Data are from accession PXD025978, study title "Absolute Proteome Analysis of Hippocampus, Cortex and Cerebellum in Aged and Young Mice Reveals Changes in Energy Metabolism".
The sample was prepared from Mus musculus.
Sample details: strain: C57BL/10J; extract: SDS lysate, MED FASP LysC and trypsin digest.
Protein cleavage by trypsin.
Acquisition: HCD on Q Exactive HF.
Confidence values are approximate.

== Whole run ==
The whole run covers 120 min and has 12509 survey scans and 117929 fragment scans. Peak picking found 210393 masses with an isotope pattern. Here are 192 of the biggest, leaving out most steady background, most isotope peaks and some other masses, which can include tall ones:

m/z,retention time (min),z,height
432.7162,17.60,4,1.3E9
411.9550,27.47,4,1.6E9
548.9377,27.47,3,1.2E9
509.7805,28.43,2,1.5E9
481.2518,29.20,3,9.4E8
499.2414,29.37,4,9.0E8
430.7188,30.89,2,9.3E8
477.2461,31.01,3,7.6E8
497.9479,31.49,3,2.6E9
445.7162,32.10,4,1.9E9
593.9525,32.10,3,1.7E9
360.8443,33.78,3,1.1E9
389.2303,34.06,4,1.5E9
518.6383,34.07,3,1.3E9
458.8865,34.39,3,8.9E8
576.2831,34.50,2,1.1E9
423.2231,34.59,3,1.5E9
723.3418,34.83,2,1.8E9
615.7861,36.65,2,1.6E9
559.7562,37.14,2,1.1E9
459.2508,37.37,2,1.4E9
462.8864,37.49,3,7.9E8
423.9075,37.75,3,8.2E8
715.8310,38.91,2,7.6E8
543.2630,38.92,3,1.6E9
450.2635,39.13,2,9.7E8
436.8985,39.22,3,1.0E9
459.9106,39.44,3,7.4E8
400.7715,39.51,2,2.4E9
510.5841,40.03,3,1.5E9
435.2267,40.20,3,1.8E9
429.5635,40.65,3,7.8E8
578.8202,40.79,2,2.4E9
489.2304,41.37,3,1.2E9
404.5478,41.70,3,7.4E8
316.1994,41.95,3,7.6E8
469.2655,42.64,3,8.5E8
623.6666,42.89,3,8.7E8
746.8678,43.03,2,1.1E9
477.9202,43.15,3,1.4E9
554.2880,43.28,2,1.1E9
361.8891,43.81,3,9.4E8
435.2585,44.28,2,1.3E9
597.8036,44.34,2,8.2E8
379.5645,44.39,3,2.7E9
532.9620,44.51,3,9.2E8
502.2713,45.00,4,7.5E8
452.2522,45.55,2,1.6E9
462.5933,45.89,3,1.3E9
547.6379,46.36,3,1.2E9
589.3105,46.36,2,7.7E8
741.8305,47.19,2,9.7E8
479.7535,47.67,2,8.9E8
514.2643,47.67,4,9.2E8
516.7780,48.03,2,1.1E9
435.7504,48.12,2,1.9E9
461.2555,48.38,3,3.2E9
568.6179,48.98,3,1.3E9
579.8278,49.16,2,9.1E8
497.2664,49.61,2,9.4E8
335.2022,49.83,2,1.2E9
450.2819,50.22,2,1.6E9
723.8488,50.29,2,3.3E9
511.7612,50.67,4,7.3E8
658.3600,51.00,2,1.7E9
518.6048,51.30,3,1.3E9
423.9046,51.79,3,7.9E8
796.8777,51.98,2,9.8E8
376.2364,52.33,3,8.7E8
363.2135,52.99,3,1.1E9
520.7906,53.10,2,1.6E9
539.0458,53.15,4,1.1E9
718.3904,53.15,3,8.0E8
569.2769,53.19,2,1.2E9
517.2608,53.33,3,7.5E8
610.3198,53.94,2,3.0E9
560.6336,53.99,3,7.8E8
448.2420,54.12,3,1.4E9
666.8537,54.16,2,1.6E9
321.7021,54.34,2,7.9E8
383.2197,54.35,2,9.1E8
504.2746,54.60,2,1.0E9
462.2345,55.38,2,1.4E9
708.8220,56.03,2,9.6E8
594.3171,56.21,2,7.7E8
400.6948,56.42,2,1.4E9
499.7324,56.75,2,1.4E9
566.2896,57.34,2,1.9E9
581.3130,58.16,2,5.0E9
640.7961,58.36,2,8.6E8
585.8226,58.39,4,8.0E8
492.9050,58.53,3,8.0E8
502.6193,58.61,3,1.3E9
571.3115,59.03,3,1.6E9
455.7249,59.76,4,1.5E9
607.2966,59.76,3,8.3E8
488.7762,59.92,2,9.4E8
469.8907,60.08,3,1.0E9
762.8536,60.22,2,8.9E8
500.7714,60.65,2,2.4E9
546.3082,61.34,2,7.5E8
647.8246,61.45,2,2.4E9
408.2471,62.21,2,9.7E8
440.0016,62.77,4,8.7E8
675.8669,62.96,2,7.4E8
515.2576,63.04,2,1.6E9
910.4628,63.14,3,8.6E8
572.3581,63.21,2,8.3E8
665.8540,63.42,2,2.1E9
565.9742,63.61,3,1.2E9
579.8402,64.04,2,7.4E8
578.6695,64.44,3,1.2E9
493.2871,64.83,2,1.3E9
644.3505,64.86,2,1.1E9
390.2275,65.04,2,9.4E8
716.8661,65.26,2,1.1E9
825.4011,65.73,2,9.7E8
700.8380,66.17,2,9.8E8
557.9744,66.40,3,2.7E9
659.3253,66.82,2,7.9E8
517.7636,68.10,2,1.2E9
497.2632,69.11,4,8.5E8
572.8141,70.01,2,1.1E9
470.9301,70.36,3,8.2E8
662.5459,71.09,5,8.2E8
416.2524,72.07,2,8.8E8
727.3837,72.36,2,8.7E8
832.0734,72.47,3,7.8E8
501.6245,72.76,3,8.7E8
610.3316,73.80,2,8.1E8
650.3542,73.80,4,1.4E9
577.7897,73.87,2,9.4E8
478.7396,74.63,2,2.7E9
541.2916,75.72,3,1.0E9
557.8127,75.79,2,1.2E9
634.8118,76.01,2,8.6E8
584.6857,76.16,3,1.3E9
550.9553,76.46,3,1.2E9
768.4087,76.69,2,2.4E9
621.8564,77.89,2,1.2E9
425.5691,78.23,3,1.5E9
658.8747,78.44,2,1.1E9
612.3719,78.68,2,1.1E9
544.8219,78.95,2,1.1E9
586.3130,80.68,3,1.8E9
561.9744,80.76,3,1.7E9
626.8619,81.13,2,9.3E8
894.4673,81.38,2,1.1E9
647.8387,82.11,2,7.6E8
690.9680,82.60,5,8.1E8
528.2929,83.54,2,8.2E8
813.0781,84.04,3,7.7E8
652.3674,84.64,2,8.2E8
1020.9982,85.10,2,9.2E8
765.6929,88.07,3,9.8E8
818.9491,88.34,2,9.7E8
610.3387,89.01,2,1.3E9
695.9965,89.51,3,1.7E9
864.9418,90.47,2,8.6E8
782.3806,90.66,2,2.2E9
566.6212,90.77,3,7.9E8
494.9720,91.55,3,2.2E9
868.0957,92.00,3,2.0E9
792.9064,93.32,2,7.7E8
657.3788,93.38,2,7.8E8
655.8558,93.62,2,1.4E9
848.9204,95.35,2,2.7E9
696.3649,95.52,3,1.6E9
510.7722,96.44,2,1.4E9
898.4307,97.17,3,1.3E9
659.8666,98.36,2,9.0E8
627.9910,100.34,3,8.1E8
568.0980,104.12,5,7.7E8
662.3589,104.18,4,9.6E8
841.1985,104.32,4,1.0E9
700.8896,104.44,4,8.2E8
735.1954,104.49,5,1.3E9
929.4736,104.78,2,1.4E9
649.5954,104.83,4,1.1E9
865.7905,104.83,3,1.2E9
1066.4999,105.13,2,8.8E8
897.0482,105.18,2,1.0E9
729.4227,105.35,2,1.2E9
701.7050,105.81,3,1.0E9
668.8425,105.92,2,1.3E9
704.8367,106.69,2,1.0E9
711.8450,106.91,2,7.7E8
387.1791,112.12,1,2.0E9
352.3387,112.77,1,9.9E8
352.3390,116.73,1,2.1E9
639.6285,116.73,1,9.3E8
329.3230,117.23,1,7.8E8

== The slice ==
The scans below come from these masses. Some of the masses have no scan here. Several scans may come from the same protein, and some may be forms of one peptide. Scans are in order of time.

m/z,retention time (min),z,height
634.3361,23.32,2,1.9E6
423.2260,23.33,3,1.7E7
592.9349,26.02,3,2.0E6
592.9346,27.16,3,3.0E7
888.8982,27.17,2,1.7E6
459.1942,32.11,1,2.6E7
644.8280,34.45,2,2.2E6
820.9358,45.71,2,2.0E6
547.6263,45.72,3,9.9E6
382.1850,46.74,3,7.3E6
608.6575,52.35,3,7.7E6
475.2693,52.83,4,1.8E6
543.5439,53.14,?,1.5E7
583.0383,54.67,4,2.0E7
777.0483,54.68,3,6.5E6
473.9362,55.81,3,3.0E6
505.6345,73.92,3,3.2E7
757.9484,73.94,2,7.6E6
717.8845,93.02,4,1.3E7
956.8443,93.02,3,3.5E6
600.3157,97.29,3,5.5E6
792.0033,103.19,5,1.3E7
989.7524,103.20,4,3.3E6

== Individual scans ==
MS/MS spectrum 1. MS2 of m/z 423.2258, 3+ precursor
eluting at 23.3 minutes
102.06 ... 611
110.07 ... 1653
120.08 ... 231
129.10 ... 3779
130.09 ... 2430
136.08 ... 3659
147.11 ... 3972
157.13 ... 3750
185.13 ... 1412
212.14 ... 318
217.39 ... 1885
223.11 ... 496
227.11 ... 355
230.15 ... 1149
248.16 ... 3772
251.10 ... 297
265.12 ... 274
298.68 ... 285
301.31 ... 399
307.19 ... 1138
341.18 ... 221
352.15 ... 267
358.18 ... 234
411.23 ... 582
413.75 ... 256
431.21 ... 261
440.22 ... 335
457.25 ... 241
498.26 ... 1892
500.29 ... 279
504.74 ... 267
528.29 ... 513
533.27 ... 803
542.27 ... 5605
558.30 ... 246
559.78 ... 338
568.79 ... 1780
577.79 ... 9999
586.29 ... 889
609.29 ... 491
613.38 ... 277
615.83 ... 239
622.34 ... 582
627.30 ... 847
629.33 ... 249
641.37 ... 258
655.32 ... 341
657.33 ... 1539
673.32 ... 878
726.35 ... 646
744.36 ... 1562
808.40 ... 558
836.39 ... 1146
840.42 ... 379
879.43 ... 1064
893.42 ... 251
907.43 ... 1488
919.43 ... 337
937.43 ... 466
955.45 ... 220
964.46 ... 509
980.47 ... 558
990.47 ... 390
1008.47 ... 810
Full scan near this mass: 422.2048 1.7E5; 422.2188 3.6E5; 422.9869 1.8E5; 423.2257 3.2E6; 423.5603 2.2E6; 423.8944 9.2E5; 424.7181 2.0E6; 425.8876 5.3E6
Annotated peaks: 147.11: y1 +K; 248.16: y2 +T; 411.23: y3 +Y; 498.26: y4 +S; 627.30: y5 +E; 840.42: y7 +NV; 542.27: y9^2 +SR; 577.79: y10^2 +A; 185.13: b2 +LA; 641.37: b6; 129.10: y1-H2O; 130.09: y1-NH3; 230.15: y2-H2O; 609.29: y5-H2O; 533.27: y9-H2O^2; 568.79: y10-H2O^2; 157.13: a2; 613.38: a6; 223.11: internal-SY-CO; 251.10: internal-SY; 265.12: internal-YT; 352.15: internal-SYT; 358.18: internal-SRN; 457.25: internal-SRNV; 102.06: immonium E; 136.08: immonium Y
Matches:
* LASRNVESYTK	very high, 99%
Source protein: Dolichyl-diphosphooligosaccharide--protein glycosyltransferase subunit 1 (Rpn1, Q91YQ5)

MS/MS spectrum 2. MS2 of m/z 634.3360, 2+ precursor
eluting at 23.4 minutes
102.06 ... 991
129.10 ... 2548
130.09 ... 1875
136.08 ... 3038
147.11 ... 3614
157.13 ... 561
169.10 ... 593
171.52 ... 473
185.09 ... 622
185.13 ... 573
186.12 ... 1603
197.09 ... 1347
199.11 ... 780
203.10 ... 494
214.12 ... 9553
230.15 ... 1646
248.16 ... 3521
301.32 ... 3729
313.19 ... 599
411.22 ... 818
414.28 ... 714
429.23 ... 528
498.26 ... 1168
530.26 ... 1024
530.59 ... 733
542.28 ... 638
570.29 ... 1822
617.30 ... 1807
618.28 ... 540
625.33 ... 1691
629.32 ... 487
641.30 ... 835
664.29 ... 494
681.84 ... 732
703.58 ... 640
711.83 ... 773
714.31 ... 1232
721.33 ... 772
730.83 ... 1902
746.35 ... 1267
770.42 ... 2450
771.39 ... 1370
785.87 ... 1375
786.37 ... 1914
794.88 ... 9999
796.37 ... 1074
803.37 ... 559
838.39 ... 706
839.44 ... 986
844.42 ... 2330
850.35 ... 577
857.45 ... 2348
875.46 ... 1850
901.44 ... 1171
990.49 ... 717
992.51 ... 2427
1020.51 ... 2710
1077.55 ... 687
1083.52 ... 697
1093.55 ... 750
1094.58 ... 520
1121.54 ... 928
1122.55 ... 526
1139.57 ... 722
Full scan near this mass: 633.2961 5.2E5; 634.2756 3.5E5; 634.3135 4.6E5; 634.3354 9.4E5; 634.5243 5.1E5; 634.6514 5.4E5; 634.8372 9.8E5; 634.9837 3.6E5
The same neutral mass as scan 1, in a different charge state and at about the same time. Shared peaks include that scan's b2, y1, y2, y3, y4 and y9^2.
Annotated peaks: 147.11: y1 +K; 248.16: y2 +T; 411.22: y3 +Y; 498.26: y4 +S; 542.28: y9^2; 185.13: b2 +LA; 770.42: b7; 857.45: b8 +S; 429.23: b8^2; 1020.51: b9 +Y; 129.10: y1-H2O; 130.09: y1-NH3; 230.15: y2-H2O; 839.44: b8-H2O; 157.13: a2; 992.51: a9; 625.33: p-H2O^2; 102.06: immonium E; 136.08: immonium Y
Matches:
* LASRNVESYTK	very high, 99%
Source protein: Dolichyl-diphosphooligosaccharide--protein glycosyltransferase subunit 1 (Rpn1, Q91YQ5)

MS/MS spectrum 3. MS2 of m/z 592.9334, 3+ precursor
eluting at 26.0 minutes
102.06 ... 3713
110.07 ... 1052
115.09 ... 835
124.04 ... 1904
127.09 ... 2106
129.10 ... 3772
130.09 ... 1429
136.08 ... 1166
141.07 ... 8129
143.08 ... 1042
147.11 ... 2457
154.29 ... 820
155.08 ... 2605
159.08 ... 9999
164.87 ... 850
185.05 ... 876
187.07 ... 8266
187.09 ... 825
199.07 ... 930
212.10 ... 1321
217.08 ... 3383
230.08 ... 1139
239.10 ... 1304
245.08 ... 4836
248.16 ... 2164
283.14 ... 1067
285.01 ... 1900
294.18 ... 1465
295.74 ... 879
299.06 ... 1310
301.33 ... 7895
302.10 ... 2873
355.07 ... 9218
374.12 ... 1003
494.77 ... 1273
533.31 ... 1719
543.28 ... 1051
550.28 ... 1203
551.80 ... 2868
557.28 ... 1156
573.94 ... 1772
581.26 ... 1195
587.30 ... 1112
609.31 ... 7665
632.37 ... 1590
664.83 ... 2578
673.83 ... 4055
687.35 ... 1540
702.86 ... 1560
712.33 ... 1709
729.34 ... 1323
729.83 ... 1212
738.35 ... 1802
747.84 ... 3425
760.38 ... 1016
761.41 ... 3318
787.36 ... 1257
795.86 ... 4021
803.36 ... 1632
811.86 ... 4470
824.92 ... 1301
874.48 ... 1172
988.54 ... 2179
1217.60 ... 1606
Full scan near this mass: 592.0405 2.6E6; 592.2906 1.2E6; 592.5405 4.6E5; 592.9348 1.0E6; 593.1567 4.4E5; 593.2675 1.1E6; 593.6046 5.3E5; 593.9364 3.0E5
Annotated peaks: 147.11: y1 +K; 248.16: y2 +T; 533.31: y4 +RE; 632.37: y5 +V; 761.41: y6 +E; 988.54: y8 +NL; 494.77: y8^2; 551.80: y9^2 +N; 1217.60: y10 +D; 609.31: y10^2; 673.83: y11^2 +E; 738.35: y12^2 +E; 795.86: y13^2 +D; 187.07: b2 +GE; 302.10: b3 +D; 129.10: y1-H2O; 130.09: y1-NH3; 543.28: y9-NH3^2; 664.83: y11-H2O^2; 729.34: y12-H2O^2; 729.83: y12-NH3^2; 787.36: y13-NH3^2; 159.08: a2; 217.08: internal-ED-CO; 245.08: internal-ED; 374.12: internal-EDE; 102.06: immonium E
Matches:
* GEDEEDNNLEVRETK	very high, 99%
Source protein: Dolichyl-diphosphooligosaccharide--protein glycosyltransferase subunit 1 (Rpn1, Q91YQ5)

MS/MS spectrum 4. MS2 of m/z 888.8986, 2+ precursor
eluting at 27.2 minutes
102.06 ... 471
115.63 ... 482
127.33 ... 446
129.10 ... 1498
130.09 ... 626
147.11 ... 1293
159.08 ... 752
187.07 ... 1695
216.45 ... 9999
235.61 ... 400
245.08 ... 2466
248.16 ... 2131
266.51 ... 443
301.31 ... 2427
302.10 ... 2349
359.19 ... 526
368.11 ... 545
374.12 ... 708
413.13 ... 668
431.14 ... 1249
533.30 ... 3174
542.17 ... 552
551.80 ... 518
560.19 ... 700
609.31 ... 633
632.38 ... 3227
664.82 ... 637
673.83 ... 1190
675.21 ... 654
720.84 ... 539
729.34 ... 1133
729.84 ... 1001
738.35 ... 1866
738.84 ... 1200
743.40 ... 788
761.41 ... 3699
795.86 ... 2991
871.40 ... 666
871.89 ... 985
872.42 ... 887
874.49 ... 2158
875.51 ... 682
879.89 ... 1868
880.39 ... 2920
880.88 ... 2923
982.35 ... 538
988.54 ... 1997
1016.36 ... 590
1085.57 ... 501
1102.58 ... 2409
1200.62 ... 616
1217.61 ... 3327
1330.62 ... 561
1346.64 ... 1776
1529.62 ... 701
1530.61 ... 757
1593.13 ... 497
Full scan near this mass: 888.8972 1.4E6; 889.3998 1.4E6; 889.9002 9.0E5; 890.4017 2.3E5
Same neutral mass as scan 3, in a different charge state. Recurring here: that scan's y6, y8, y9^2, y10, y10^2, y11^2, y12^2 and y13^2.
Annotated peaks: 147.11: y1 +K; 248.16: y2 +T; 533.30: y4 +RE; 632.38: y5 +V; 761.41: y6 +E; 874.49: y7 +L; 988.54: y8 +N; 1102.58: y9 +N; 551.80: y9^2; 1217.61: y10 +D; 609.31: y10^2; 1346.64: y11 +E; 673.83: y11^2; 738.35: y12^2 +E; 795.86: y13^2 +D; 187.07: b2 +GE; 302.10: b3 +D; 431.14: b4 +E; 560.19: b5 +E; 675.21: b6 +D; 1529.62: b13; 129.10: y1-H2O; 130.09: y1-NH3; 359.19: y3-H2O; 743.40: y6-H2O; 1085.57: y9-NH3; 664.82: y11-H2O^2; 729.34: y12-H2O^2; 729.84: y12-NH3^2; 413.13: b4-H2O; 542.17: b5-H2O; 159.08: a2; 879.89: p-H2O^2; 880.39: p-NH3^2; 245.08: internal-ED; 374.12: internal-EDE; 102.06: immonium E; 1530.61: b13 M+1
Matches:
* GEDEEDNNLEVRETK	very high, 99%
Source protein: Dolichyl-diphosphooligosaccharide--protein glycosyltransferase subunit 1 (Rpn1, Q91YQ5)

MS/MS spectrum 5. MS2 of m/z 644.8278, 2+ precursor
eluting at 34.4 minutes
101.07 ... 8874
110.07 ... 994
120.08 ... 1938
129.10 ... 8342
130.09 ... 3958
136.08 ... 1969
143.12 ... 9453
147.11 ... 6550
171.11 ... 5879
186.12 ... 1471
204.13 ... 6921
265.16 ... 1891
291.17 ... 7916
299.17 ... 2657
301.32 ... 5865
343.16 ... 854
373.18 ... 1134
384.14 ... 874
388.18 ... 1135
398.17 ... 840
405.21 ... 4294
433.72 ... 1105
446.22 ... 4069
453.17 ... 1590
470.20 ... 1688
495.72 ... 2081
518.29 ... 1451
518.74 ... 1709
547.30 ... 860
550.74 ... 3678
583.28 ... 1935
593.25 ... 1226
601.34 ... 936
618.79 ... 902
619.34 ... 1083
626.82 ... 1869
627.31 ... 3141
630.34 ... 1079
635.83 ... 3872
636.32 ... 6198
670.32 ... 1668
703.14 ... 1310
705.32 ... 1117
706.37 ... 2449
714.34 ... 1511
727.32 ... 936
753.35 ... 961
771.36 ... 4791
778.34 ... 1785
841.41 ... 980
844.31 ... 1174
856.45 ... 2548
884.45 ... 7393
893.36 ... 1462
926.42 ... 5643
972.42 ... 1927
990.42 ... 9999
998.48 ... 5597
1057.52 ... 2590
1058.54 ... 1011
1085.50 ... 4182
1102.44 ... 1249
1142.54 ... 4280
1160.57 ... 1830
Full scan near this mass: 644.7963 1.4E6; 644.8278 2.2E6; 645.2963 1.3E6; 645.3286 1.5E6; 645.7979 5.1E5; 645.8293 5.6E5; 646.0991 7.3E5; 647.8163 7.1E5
Annotated peaks: 147.11: y1 +K; 204.13: y2 +G; 291.17: y3 +S; 405.21: y4 +N; 518.29: y5 +L; 619.34: y6 +T; 706.37: y7 +S; 470.20: b4; 583.28: b5 +I; 670.32: b6 +S; 771.36: b7 +T; 884.45: b8 +L; 998.48: b9 +N; 1085.50: b10 +S; 1142.54: b11 +G; 129.10: y1-H2O; 130.09: y1-NH3; 186.12: y2-H2O; 388.18: y4-NH3; 601.34: y6-H2O; 1160.57: y11-NH3; 453.17: b4-NH3; 753.35: b7-H2O; 433.72: b8-H2O^2; 856.45: a8; 635.83: p-H2O^2; 636.32: p-NH3^2; 101.07: immonium Q
Matches:
* [Gln->pyro-Glu]-QSRDISTLNSGK	very high, 99%
Source protein: Dolichyl-diphosphooligosaccharide--protein glycosyltransferase subunit 1 (Rpn1, Q91YQ5)

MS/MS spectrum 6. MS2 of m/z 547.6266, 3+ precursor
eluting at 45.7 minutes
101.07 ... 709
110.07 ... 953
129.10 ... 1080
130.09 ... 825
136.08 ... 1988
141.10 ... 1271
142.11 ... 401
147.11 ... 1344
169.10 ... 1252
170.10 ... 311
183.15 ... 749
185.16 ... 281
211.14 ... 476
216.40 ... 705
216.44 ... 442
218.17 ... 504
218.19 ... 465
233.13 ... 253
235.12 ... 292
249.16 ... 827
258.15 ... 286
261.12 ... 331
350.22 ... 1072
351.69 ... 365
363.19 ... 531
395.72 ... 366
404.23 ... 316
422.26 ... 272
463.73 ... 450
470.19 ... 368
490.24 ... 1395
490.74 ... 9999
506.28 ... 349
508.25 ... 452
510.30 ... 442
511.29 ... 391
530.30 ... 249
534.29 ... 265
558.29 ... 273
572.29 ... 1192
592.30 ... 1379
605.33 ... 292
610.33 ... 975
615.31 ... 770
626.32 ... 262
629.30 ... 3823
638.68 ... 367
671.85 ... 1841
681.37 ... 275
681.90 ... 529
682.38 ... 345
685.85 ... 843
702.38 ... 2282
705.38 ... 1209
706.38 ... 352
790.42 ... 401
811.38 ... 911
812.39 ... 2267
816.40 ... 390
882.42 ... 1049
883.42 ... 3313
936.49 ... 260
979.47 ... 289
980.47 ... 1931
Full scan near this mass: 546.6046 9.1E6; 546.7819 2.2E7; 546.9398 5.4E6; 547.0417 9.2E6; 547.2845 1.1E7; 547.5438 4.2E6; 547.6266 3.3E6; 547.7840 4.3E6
Annotated peaks: 147.11: y1 +K; 363.19: y3 +SE; 592.30: y5 +TQ; 705.38: y6 +I; 350.22: b3 +VLH; 610.33: b5 +PY; 936.49: b8 +PTQ; 129.10: y1-H2O; 130.09: y1-NH3; 258.15: y2-H2O; 816.40: y7-NH3; 790.42: b7-H2O; 395.72: b7-H2O^2; 185.16: a2; 101.07: immonium Q; 110.07: immonium H; 136.08: immonium Y
Matches:
* VLHPYPTQITQSEK	high, 90%
Source protein: Dolichyl-diphosphooligosaccharide--protein glycosyltransferase subunit 1 (Rpn1, Q91YQ5)

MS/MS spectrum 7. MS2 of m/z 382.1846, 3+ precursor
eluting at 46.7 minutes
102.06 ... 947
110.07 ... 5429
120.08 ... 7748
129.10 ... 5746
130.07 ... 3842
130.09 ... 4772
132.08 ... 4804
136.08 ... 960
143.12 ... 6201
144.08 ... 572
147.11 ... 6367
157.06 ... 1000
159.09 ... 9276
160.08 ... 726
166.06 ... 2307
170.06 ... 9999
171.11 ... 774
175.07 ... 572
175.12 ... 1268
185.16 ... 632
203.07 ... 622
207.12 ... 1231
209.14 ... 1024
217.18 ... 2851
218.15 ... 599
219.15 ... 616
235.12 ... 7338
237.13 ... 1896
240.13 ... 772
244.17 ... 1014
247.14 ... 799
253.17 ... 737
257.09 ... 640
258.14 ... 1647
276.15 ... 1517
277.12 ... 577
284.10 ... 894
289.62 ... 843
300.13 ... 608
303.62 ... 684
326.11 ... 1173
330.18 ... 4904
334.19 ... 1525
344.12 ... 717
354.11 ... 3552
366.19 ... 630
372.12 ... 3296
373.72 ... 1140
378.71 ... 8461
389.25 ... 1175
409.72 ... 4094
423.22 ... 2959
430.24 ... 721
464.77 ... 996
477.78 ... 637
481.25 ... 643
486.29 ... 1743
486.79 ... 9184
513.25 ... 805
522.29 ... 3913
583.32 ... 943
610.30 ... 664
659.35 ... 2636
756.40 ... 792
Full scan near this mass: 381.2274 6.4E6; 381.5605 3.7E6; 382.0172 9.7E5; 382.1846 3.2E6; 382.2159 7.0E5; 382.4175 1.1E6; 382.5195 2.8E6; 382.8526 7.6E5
Annotated peaks: 147.11: y1 +K; 276.15: y2 +E; 423.22: y3 +F; 522.29: y4 +V; 659.35: y5 +H; 330.18: y5^2; 756.40: y6 +P; 378.71: y6^2; 129.10: y1-H2O; 130.09: y1-NH3; 258.14: y2-H2O; 334.19: internal-PHV; 481.25: internal-PHVF; 513.25: internal-HVFE; 610.30: internal-PHVFE; 102.06: immonium E; 110.07: immonium H; 120.08: immonium F; 159.09: immonium W
Matches:
* WSDPHVFEK	very high, 99%
Source protein: Magnesium transporter MRS2 homolog, mitochondrial (Mrs2, Q5NCE8)

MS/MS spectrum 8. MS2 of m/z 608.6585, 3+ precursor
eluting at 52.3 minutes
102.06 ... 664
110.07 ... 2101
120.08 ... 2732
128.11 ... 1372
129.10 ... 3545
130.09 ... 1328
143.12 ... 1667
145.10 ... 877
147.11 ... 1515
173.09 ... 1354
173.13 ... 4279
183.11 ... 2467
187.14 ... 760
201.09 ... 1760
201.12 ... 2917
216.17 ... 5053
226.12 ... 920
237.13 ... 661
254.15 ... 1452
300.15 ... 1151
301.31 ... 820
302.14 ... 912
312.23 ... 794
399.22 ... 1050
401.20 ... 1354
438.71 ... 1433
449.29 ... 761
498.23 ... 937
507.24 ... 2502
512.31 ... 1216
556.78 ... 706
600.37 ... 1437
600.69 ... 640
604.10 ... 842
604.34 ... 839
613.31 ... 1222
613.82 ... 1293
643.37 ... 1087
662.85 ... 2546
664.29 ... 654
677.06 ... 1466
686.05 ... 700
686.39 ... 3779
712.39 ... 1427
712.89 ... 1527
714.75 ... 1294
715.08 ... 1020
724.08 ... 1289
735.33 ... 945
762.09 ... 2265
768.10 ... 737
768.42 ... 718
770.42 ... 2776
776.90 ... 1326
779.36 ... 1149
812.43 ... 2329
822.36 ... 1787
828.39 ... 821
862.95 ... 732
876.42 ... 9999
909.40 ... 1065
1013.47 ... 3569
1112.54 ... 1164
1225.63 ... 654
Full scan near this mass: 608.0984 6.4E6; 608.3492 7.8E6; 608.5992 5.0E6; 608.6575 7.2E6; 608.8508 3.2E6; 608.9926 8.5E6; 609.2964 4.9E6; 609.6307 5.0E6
Annotated peaks: 779.36: y9; 876.42: y10 +P; 438.71: y10^2; 1013.47: y11 +H; 507.24: y11^2; 1112.54: y12 +V; 556.78: y12^2; 1225.63: y13 +L; 613.31: y13^2; 662.85: y14^2 +V; 712.39: y15^2 +V; 776.90: y16^2 +E; 812.43: y17^2 +A; 862.95: y18^2 +T; 201.12: b2 +VT; 401.20: b4 +AE; 498.23: y11-H2O^2; 183.11: b2-H2O; 254.15: b3-H2O; 173.13: a2; 145.10: internal-TA-CO; 173.09: internal-TA; 201.09: internal-AE; 237.13: internal-VH; 300.15: internal-AEV; 302.14: internal-TAE; 312.23: internal-VVL; 399.22: internal-AEVV; 449.29: internal-VLVH; 102.06: immonium E; 110.07: immonium H; 613.82: y13^2 M+1; 712.89: y15^2 M+1
Matches:
* VTAEVVLVHPGGGSTSRAS	very high, 99%
Source protein: Dolichyl-diphosphooligosaccharide--protein glycosyltransferase subunit 1 (Rpn1, Q91YQ5)

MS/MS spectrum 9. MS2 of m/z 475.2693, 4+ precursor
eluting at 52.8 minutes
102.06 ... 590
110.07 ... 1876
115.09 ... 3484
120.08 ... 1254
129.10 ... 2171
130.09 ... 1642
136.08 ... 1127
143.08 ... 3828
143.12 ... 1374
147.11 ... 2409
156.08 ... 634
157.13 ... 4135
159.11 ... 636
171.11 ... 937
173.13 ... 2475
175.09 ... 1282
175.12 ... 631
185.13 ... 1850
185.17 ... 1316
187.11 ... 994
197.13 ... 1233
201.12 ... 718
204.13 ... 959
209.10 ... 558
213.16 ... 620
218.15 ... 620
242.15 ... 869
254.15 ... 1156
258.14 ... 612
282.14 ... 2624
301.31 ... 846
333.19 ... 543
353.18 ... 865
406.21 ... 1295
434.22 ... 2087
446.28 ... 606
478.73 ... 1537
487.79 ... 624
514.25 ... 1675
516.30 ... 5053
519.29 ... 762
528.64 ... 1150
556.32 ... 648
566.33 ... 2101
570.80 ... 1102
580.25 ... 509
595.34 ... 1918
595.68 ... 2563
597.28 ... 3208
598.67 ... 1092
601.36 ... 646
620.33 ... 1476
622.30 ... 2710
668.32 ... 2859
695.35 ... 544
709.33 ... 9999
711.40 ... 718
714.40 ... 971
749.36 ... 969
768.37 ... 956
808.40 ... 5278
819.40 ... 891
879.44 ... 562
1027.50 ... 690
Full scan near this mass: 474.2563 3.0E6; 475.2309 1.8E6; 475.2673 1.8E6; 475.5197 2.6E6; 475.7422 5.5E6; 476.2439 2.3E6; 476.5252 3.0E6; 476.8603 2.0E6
Annotated peaks: 175.12: y1 +R; 333.19: y3 +AS; 446.28: y4 +L; 487.79: y9^2; 516.30: y10^2 +G; 601.36: y12^2 +GL; 714.40: y14^2 +PE; 528.64: y15^3 +R; 566.33: y16^3 +L; 595.34: y17^3 +S; 102.06: immonium E; 595.68: y17^3 M+1
Matches:
* NSLRPEGLGASRTILASR	high, 90%
Source protein: Magnesium transporter MRS2 homolog, mitochondrial (Mrs2, Q5NCE8)

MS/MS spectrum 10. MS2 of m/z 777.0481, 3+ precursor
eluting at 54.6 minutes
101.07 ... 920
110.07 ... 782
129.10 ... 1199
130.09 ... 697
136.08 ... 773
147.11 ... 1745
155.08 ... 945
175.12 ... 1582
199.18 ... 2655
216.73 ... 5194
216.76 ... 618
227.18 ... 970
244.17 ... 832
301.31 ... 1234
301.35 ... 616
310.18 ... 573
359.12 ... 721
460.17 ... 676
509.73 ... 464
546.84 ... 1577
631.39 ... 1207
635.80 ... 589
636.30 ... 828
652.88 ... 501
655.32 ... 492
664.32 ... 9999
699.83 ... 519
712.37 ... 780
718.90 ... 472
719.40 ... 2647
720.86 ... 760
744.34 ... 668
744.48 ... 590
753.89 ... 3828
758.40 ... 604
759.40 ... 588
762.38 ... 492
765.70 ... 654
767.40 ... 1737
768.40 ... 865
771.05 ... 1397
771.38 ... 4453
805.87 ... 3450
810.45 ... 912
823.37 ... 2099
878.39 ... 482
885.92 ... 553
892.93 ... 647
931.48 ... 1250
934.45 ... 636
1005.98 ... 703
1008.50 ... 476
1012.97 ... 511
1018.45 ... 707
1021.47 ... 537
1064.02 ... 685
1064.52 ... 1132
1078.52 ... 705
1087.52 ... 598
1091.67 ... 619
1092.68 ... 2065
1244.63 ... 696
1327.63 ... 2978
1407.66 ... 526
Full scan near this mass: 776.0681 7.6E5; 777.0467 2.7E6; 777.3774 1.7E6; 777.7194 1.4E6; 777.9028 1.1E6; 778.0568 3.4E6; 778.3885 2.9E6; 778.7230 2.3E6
Annotated peaks: 175.12: y1 +R; 719.40: y7; 931.48: y9 +PD; 753.89: y13^2; 892.93: y15^2 +YD; 155.08: b2 +GP; 823.37: b7; 635.80: b10^2 +YQR; 699.83: b11^2 +Q; 805.87: b13^2 +PD; 1021.47: b18^2; 1005.98: y17-NH3^2; 1012.97: b18-NH3^2; 771.05: p-H2O^3; 771.38: p-NH3^3; 101.07: immonium Q; 136.08: immonium Y; 636.30: b10^2 M+1
Matches:
* GPFSRYDYQRQPDSGISSIR	high, 90%
Source protein: Dolichyl-diphosphooligosaccharide--protein glycosyltransferase subunit 1 (Rpn1, Q91YQ5)

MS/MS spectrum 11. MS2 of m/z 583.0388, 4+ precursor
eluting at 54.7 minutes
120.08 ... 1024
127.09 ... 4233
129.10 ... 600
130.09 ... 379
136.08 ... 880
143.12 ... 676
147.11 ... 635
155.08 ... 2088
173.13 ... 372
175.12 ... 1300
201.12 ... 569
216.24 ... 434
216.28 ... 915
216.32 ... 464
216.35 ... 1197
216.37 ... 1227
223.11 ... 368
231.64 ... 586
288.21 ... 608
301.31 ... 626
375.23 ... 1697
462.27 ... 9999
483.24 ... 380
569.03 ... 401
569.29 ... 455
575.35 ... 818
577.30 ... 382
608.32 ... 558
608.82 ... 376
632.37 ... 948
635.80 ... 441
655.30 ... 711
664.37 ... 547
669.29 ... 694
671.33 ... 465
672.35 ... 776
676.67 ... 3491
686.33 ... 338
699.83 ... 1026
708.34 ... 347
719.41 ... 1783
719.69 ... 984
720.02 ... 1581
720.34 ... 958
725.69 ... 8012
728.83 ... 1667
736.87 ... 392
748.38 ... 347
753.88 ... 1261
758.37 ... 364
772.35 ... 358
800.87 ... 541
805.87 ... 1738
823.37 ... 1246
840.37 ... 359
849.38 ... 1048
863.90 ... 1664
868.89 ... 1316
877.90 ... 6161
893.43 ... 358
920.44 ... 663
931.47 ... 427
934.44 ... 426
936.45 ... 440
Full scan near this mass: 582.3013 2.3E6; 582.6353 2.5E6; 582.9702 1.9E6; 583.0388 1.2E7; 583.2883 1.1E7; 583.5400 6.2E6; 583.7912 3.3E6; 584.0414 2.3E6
The same neutral mass as scan 10, in a different charge state and at about the same time. Recurring here: that scan's b7, b10^2, b11^2, b13^2, y1, y7, y9 and y13^2.
Annotated peaks: 175.12: y1 +R; 288.21: y2 +I; 375.23: y3 +S; 462.27: y4 +S; 231.64: y4^2; 575.35: y5 +I; 632.37: y6 +G; 719.41: y7 +S; 931.47: y9 +PD; 608.32: y11^2 +RQ; 672.35: y12^2 +Q; 753.88: y13^2 +Y; 676.67: y17^3; 725.69: y18^3 +F; 155.08: b2 +GP; 823.37: b7; 635.80: b10^2 +YQR; 699.83: b11^2 +Q; 805.87: b13^2 +PD; 849.38: b14^2 +S; 877.90: b15^2 +G; 934.44: b16^2 +I; 840.37: b14-H2O^2; 868.89: b15-H2O^2; 127.09: a2; 173.13: internal-IS-CO; 201.12: internal-IS; 120.08: immonium F; 136.08: immonium Y
Matches:
* GPFSRYDYQRQPDSGISSIR	very high, 99%
Source protein: Dolichyl-diphosphooligosaccharide--protein glycosyltransferase subunit 1 (Rpn1, Q91YQ5)

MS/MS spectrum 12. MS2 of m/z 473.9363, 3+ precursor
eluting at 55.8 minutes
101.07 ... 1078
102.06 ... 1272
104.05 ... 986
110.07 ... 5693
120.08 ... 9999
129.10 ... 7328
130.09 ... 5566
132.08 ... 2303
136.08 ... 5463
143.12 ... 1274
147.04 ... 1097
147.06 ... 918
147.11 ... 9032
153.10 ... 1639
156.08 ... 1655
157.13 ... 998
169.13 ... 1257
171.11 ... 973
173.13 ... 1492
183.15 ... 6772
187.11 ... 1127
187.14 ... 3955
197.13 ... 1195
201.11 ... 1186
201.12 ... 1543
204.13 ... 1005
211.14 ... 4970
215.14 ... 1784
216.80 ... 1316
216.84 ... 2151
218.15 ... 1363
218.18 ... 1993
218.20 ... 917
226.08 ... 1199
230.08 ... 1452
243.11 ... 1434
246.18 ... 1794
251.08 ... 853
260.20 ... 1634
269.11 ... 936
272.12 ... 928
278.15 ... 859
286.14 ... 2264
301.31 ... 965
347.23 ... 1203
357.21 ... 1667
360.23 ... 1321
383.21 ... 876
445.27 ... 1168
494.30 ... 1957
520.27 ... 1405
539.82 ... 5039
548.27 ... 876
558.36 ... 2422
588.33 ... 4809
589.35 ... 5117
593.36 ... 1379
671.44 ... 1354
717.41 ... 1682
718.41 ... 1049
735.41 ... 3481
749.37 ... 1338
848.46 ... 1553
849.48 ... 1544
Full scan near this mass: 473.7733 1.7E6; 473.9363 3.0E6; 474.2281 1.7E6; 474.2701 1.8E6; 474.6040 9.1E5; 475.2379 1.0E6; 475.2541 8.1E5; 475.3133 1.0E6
Annotated peaks: 147.11: y1 +K; 246.18: y2 +V; 347.23: y3 +T; 494.30: y4 +F; 593.36: y5 +V; 539.82: y9^2; 589.35: y10^2 +V; 243.11: b2 +NQ; 129.10: y1-H2O; 130.09: y1-NH3; 226.08: b2-NH3; 360.23: internal-IVF; 101.07: immonium Q; 102.06: immonium E; 120.08: immonium F
Matches:
* NQVSREIVFTVK	very high, 99%
Source protein: Lathosterol oxidase (Sc5d, O88822)

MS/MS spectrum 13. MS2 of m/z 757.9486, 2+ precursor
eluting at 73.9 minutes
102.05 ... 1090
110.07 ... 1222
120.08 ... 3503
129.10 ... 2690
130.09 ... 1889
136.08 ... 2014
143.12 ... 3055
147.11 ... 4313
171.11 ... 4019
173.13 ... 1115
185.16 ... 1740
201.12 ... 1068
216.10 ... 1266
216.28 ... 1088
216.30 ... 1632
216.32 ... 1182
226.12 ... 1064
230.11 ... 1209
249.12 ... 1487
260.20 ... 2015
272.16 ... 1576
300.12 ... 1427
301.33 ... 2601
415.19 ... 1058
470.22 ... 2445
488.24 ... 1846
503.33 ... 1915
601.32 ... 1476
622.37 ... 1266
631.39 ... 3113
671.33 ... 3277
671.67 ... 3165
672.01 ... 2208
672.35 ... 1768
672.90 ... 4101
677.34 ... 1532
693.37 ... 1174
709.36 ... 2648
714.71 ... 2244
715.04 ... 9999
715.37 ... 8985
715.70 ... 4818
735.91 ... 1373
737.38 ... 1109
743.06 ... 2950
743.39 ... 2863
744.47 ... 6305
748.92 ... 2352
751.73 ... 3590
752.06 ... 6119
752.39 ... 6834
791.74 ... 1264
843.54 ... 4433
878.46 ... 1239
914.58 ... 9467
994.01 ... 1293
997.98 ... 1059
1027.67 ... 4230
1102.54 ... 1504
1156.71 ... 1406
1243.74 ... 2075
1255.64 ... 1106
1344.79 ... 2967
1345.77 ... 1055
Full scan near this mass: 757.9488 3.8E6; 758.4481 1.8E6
Annotated peaks: 147.11: y1 +K; 260.20: y2 +L; 503.33: y4 +SR; 631.39: y5 +Q; 744.47: y6 +L; 843.54: y7 +V; 914.58: y8 +A; 1027.67: y9 +I; 1156.71: y10 +E; 1243.74: y11 +S; 622.37: y11^2; 1344.79: y12 +T; 672.90: y12^2; 171.11: b2 +AV; 272.16: b3 +T; 488.24: b5 +SE; 601.32: b6 +I; 672.35: b7 +A; 129.10: y1-H2O; 130.09: y1-NH3; 470.22: b5-H2O; 143.12: a2; 102.05: immonium E
Matches:
* AVTSEIAVLQSRLK	very high, 99%
Source protein: Dolichyl-diphosphooligosaccharide--protein glycosyltransferase subunit 1 (Rpn1, Q91YQ5)

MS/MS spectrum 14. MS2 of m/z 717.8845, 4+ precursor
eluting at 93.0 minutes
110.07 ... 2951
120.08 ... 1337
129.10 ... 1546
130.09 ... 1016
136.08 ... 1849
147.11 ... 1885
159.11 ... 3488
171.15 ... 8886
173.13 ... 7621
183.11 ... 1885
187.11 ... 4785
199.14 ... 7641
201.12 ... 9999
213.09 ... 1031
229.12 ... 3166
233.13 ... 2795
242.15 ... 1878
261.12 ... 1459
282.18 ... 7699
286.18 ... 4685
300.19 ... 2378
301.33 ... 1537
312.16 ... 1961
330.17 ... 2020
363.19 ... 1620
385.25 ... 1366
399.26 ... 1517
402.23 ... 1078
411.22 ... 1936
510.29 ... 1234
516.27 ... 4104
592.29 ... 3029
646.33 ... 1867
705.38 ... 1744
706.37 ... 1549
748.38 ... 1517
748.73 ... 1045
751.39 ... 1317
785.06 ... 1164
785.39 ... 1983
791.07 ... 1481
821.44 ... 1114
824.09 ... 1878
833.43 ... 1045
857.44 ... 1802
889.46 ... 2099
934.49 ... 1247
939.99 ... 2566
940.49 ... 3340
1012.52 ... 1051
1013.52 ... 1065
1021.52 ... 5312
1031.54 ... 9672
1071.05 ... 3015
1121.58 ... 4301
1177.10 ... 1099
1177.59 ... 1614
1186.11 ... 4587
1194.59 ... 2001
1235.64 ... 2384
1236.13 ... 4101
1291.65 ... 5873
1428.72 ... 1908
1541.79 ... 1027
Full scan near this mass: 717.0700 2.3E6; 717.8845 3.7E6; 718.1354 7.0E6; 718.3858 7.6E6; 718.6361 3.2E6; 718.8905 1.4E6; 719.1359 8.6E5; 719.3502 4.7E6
Compared with scan 6, the neutral mass is about 1227.65 Da heavier. Recurring here: scan 6's y1, y3, y5 and y6.
Annotated peaks: 147.11: y1 +K; 363.19: y3 +SE; 592.29: y5 +TQ; 705.38: y6 +I; 833.43: y7 +Q; 934.49: y8 +T; 1031.54: y9 +P; 516.27: y9^2; 1194.59: y10 +Y; 1291.65: y11 +P; 646.33: y11^2; 1428.72: y12 +H; 1541.79: y13 +L; 889.46: y15^2 +HV; 939.99: y16^2 +T; 1021.52: y17^2 +Y; 1071.05: y18^2 +V; 1121.58: y19^2 +T; 1186.11: y20^2 +E; 791.07: y20^3; 1235.64: y21^2 +V; 824.09: y21^3; 201.12: b2 +IS; 300.19: b3 +V; 399.26: b4 +V; 129.10: y1-H2O; 130.09: y1-NH3; 1013.52: y9-H2O; 1177.59: y10-NH3; 1012.52: y17-H2O^2; 1177.10: y20-H2O^2; 183.11: b2-H2O; 282.18: b3-H2O; 173.13: a2; 159.11: internal-SV-CO; 171.15: internal-VV-CO; 187.11: internal-SV; 199.14: internal-VV; 229.12: internal-VE; 233.13: internal-PY-CO; 242.15: internal-QI; 261.12: internal-PY; 286.18: internal-SVV; 312.16: internal-VET-H2O; 330.17: internal-VET; 385.25: internal-SVVV; 110.07: immonium H; 136.08: immonium Y; 940.49: y16^2 M+1; 1236.13: y21^2 M+1
Matches:
* ISVVVETVYTHVLHPYPTQITQSEK	very high, 99%
Source protein: Dolichyl-diphosphooligosaccharide--protein glycosyltransferase subunit 1 (Rpn1, Q91YQ5)

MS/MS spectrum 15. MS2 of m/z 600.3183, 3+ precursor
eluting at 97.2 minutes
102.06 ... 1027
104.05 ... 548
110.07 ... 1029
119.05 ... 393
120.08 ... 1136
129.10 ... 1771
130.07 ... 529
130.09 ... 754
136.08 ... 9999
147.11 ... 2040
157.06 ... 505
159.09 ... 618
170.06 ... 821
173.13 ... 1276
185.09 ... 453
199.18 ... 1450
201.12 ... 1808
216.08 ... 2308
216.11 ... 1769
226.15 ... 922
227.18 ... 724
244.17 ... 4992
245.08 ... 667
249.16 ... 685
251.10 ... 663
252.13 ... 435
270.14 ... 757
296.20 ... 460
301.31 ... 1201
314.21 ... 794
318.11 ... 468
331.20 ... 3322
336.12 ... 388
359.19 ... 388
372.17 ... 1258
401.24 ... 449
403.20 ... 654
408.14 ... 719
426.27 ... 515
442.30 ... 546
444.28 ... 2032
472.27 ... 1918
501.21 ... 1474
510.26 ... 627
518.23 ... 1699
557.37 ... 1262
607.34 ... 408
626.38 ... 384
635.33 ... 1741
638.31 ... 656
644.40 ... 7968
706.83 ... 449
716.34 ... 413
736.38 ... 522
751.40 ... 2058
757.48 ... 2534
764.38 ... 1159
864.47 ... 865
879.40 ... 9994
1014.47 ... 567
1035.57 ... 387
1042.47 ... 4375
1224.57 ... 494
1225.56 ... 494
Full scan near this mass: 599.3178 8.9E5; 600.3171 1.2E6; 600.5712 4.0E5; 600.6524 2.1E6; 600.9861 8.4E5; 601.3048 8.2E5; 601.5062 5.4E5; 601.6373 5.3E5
Annotated peaks: 147.11: y1 +K; 244.17: y2 +P; 331.20: y3 +S; 444.28: y4 +L; 557.37: y5 +I; 644.40: y6 +S; 757.48: y7 +I; 1035.57: y9 +DY; 359.19: b3 +ARM; 472.27: b4 +I; 635.33: b5 +Y; 764.38: b6 +E; 879.40: b7 +D; 1042.47: b8 +Y; 129.10: y1-H2O; 130.09: y1-NH3; 226.15: y2-H2O; 426.27: y4-H2O; 626.38: y6-H2O; 1224.57: b10-H2O; 1225.56: b10-NH3; 607.34: a5; 736.38: a6; 1014.47: a8; 173.13: internal-IS-CO; 185.09: internal-SP; 199.18: internal-IL-CO; 201.12: internal-IS; 227.18: internal-IL; 245.08: internal-ED; 296.20: internal-ISI-H2O; 314.21: internal-ISI; 401.24: internal-SILS; 408.14: internal-YED; 102.06: immonium E; 104.05: immonium M; 136.08: immonium Y
Matches:
* ARMIYEDYISILSPK	very high, 99%
Source protein: Regulator of G-protein signaling 17 (Rgs17, Q9QZB0)

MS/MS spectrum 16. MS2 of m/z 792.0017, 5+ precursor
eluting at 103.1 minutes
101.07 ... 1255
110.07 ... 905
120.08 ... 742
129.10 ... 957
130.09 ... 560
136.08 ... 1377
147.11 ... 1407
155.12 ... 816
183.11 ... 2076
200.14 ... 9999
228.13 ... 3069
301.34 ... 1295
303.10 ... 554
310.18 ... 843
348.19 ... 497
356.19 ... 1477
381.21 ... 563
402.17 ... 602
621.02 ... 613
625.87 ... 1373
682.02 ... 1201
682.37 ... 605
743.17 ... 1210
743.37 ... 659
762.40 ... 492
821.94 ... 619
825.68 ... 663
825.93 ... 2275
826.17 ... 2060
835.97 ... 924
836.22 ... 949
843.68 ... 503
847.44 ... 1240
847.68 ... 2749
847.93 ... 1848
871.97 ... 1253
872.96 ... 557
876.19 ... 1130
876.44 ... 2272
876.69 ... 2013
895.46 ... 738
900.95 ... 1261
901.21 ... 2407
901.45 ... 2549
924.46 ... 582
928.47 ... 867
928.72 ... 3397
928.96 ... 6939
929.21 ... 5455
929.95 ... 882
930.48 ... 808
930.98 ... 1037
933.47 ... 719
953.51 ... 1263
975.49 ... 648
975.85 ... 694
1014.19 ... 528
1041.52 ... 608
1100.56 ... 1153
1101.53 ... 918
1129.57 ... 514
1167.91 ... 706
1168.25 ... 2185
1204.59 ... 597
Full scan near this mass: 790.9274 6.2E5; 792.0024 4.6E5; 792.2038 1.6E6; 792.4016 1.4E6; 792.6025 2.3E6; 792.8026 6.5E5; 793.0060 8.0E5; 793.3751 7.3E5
Annotated peaks: 147.11: y1 +K; 310.18: y2 +Y; 381.21: y3 +A; 625.87: y11^2; 871.97: y15^2; 953.51: y16^2 +Y; 762.40: y19^3 +ELH; 1100.56: y28^3; 1129.57: y29^3 +S; 1167.91: y30^3 +D; 228.13: b2 +NI; 356.19: b3 +Q; 129.10: y1-H2O; 130.09: y1-NH3; 200.14: a2; 101.07: immonium Q; 110.07: immonium H; 120.08: immonium F; 136.08: immonium Y; 1168.25: y30^3 M+1
Matches:
* NIQVDSPYDISRAPDELHYTYLDTFGRPVIVAYK	high, 90%
Source protein: Dolichyl-diphosphooligosaccharide--protein glycosyltransferase subunit 1 (Rpn1, Q91YQ5)

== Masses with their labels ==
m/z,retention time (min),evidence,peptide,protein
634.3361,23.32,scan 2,LASRNVESYTK,Rpn1
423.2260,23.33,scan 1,LASRNVESYTK,Rpn1
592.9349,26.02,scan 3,GEDEEDNNLEVRETK,Rpn1
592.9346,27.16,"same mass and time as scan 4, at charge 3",GEDEEDNNLEVRETK,Rpn1
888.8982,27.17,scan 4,GEDEEDNNLEVRETK,Rpn1
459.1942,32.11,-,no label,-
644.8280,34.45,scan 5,[Gln->pyro-Glu]-QSRDISTLNSGK,Rpn1
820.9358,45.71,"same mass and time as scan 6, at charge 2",VLHPYPTQITQSEK,Rpn1
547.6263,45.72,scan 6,VLHPYPTQITQSEK,Rpn1
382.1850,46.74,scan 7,WSDPHVFEK,Mrs2
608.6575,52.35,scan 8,VTAEVVLVHPGGGSTSRAS,Rpn1
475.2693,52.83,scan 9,NSLRPEGLGASRTILASR,Mrs2
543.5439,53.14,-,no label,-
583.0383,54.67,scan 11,GPFSRYDYQRQPDSGISSIR,Rpn1
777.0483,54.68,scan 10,GPFSRYDYQRQPDSGISSIR,Rpn1
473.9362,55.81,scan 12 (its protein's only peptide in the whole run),NQVSREIVFTVK,Sc5d (rests on one peptide)
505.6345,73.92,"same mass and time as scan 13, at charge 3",AVTSEIAVLQSRLK,Rpn1
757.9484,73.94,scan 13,AVTSEIAVLQSRLK,Rpn1
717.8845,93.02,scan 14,ISVVVETVYTHVLHPYPTQITQSEK,Rpn1
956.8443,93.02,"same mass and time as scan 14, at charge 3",ISVVVETVYTHVLHPYPTQITQSEK,Rpn1
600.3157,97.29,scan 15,ARMIYEDYISILSPK,Rgs17
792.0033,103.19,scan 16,NIQVDSPYDISRAPDELHYTYLDTFGRPVIVAYK,Rpn1
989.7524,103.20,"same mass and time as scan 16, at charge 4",NIQVDSPYDISRAPDELHYTYLDTFGRPVIVAYK,Rpn1

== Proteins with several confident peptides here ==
- Scans 1, 2, 3, 4, 5, 6, 8, 10, 11, 13, 14 and 16: 9 peptides of Dolichyl-diphosphooligosaccharide--protein glycosyltransferase subunit 1 (Rpn1, Q91YQ5). These scans cover residues 50-68, 91-105, 128-152, 178-188, 260-279, 381-414, 506-517 and 526-539 of its 608 residues.
- Scans 7 and 9: 2 peptides of Magnesium transporter MRS2 homolog, mitochondrial (Mrs2, Q5NCE8). These scans cover residues 264-272 and 417-434 of its 434 residues.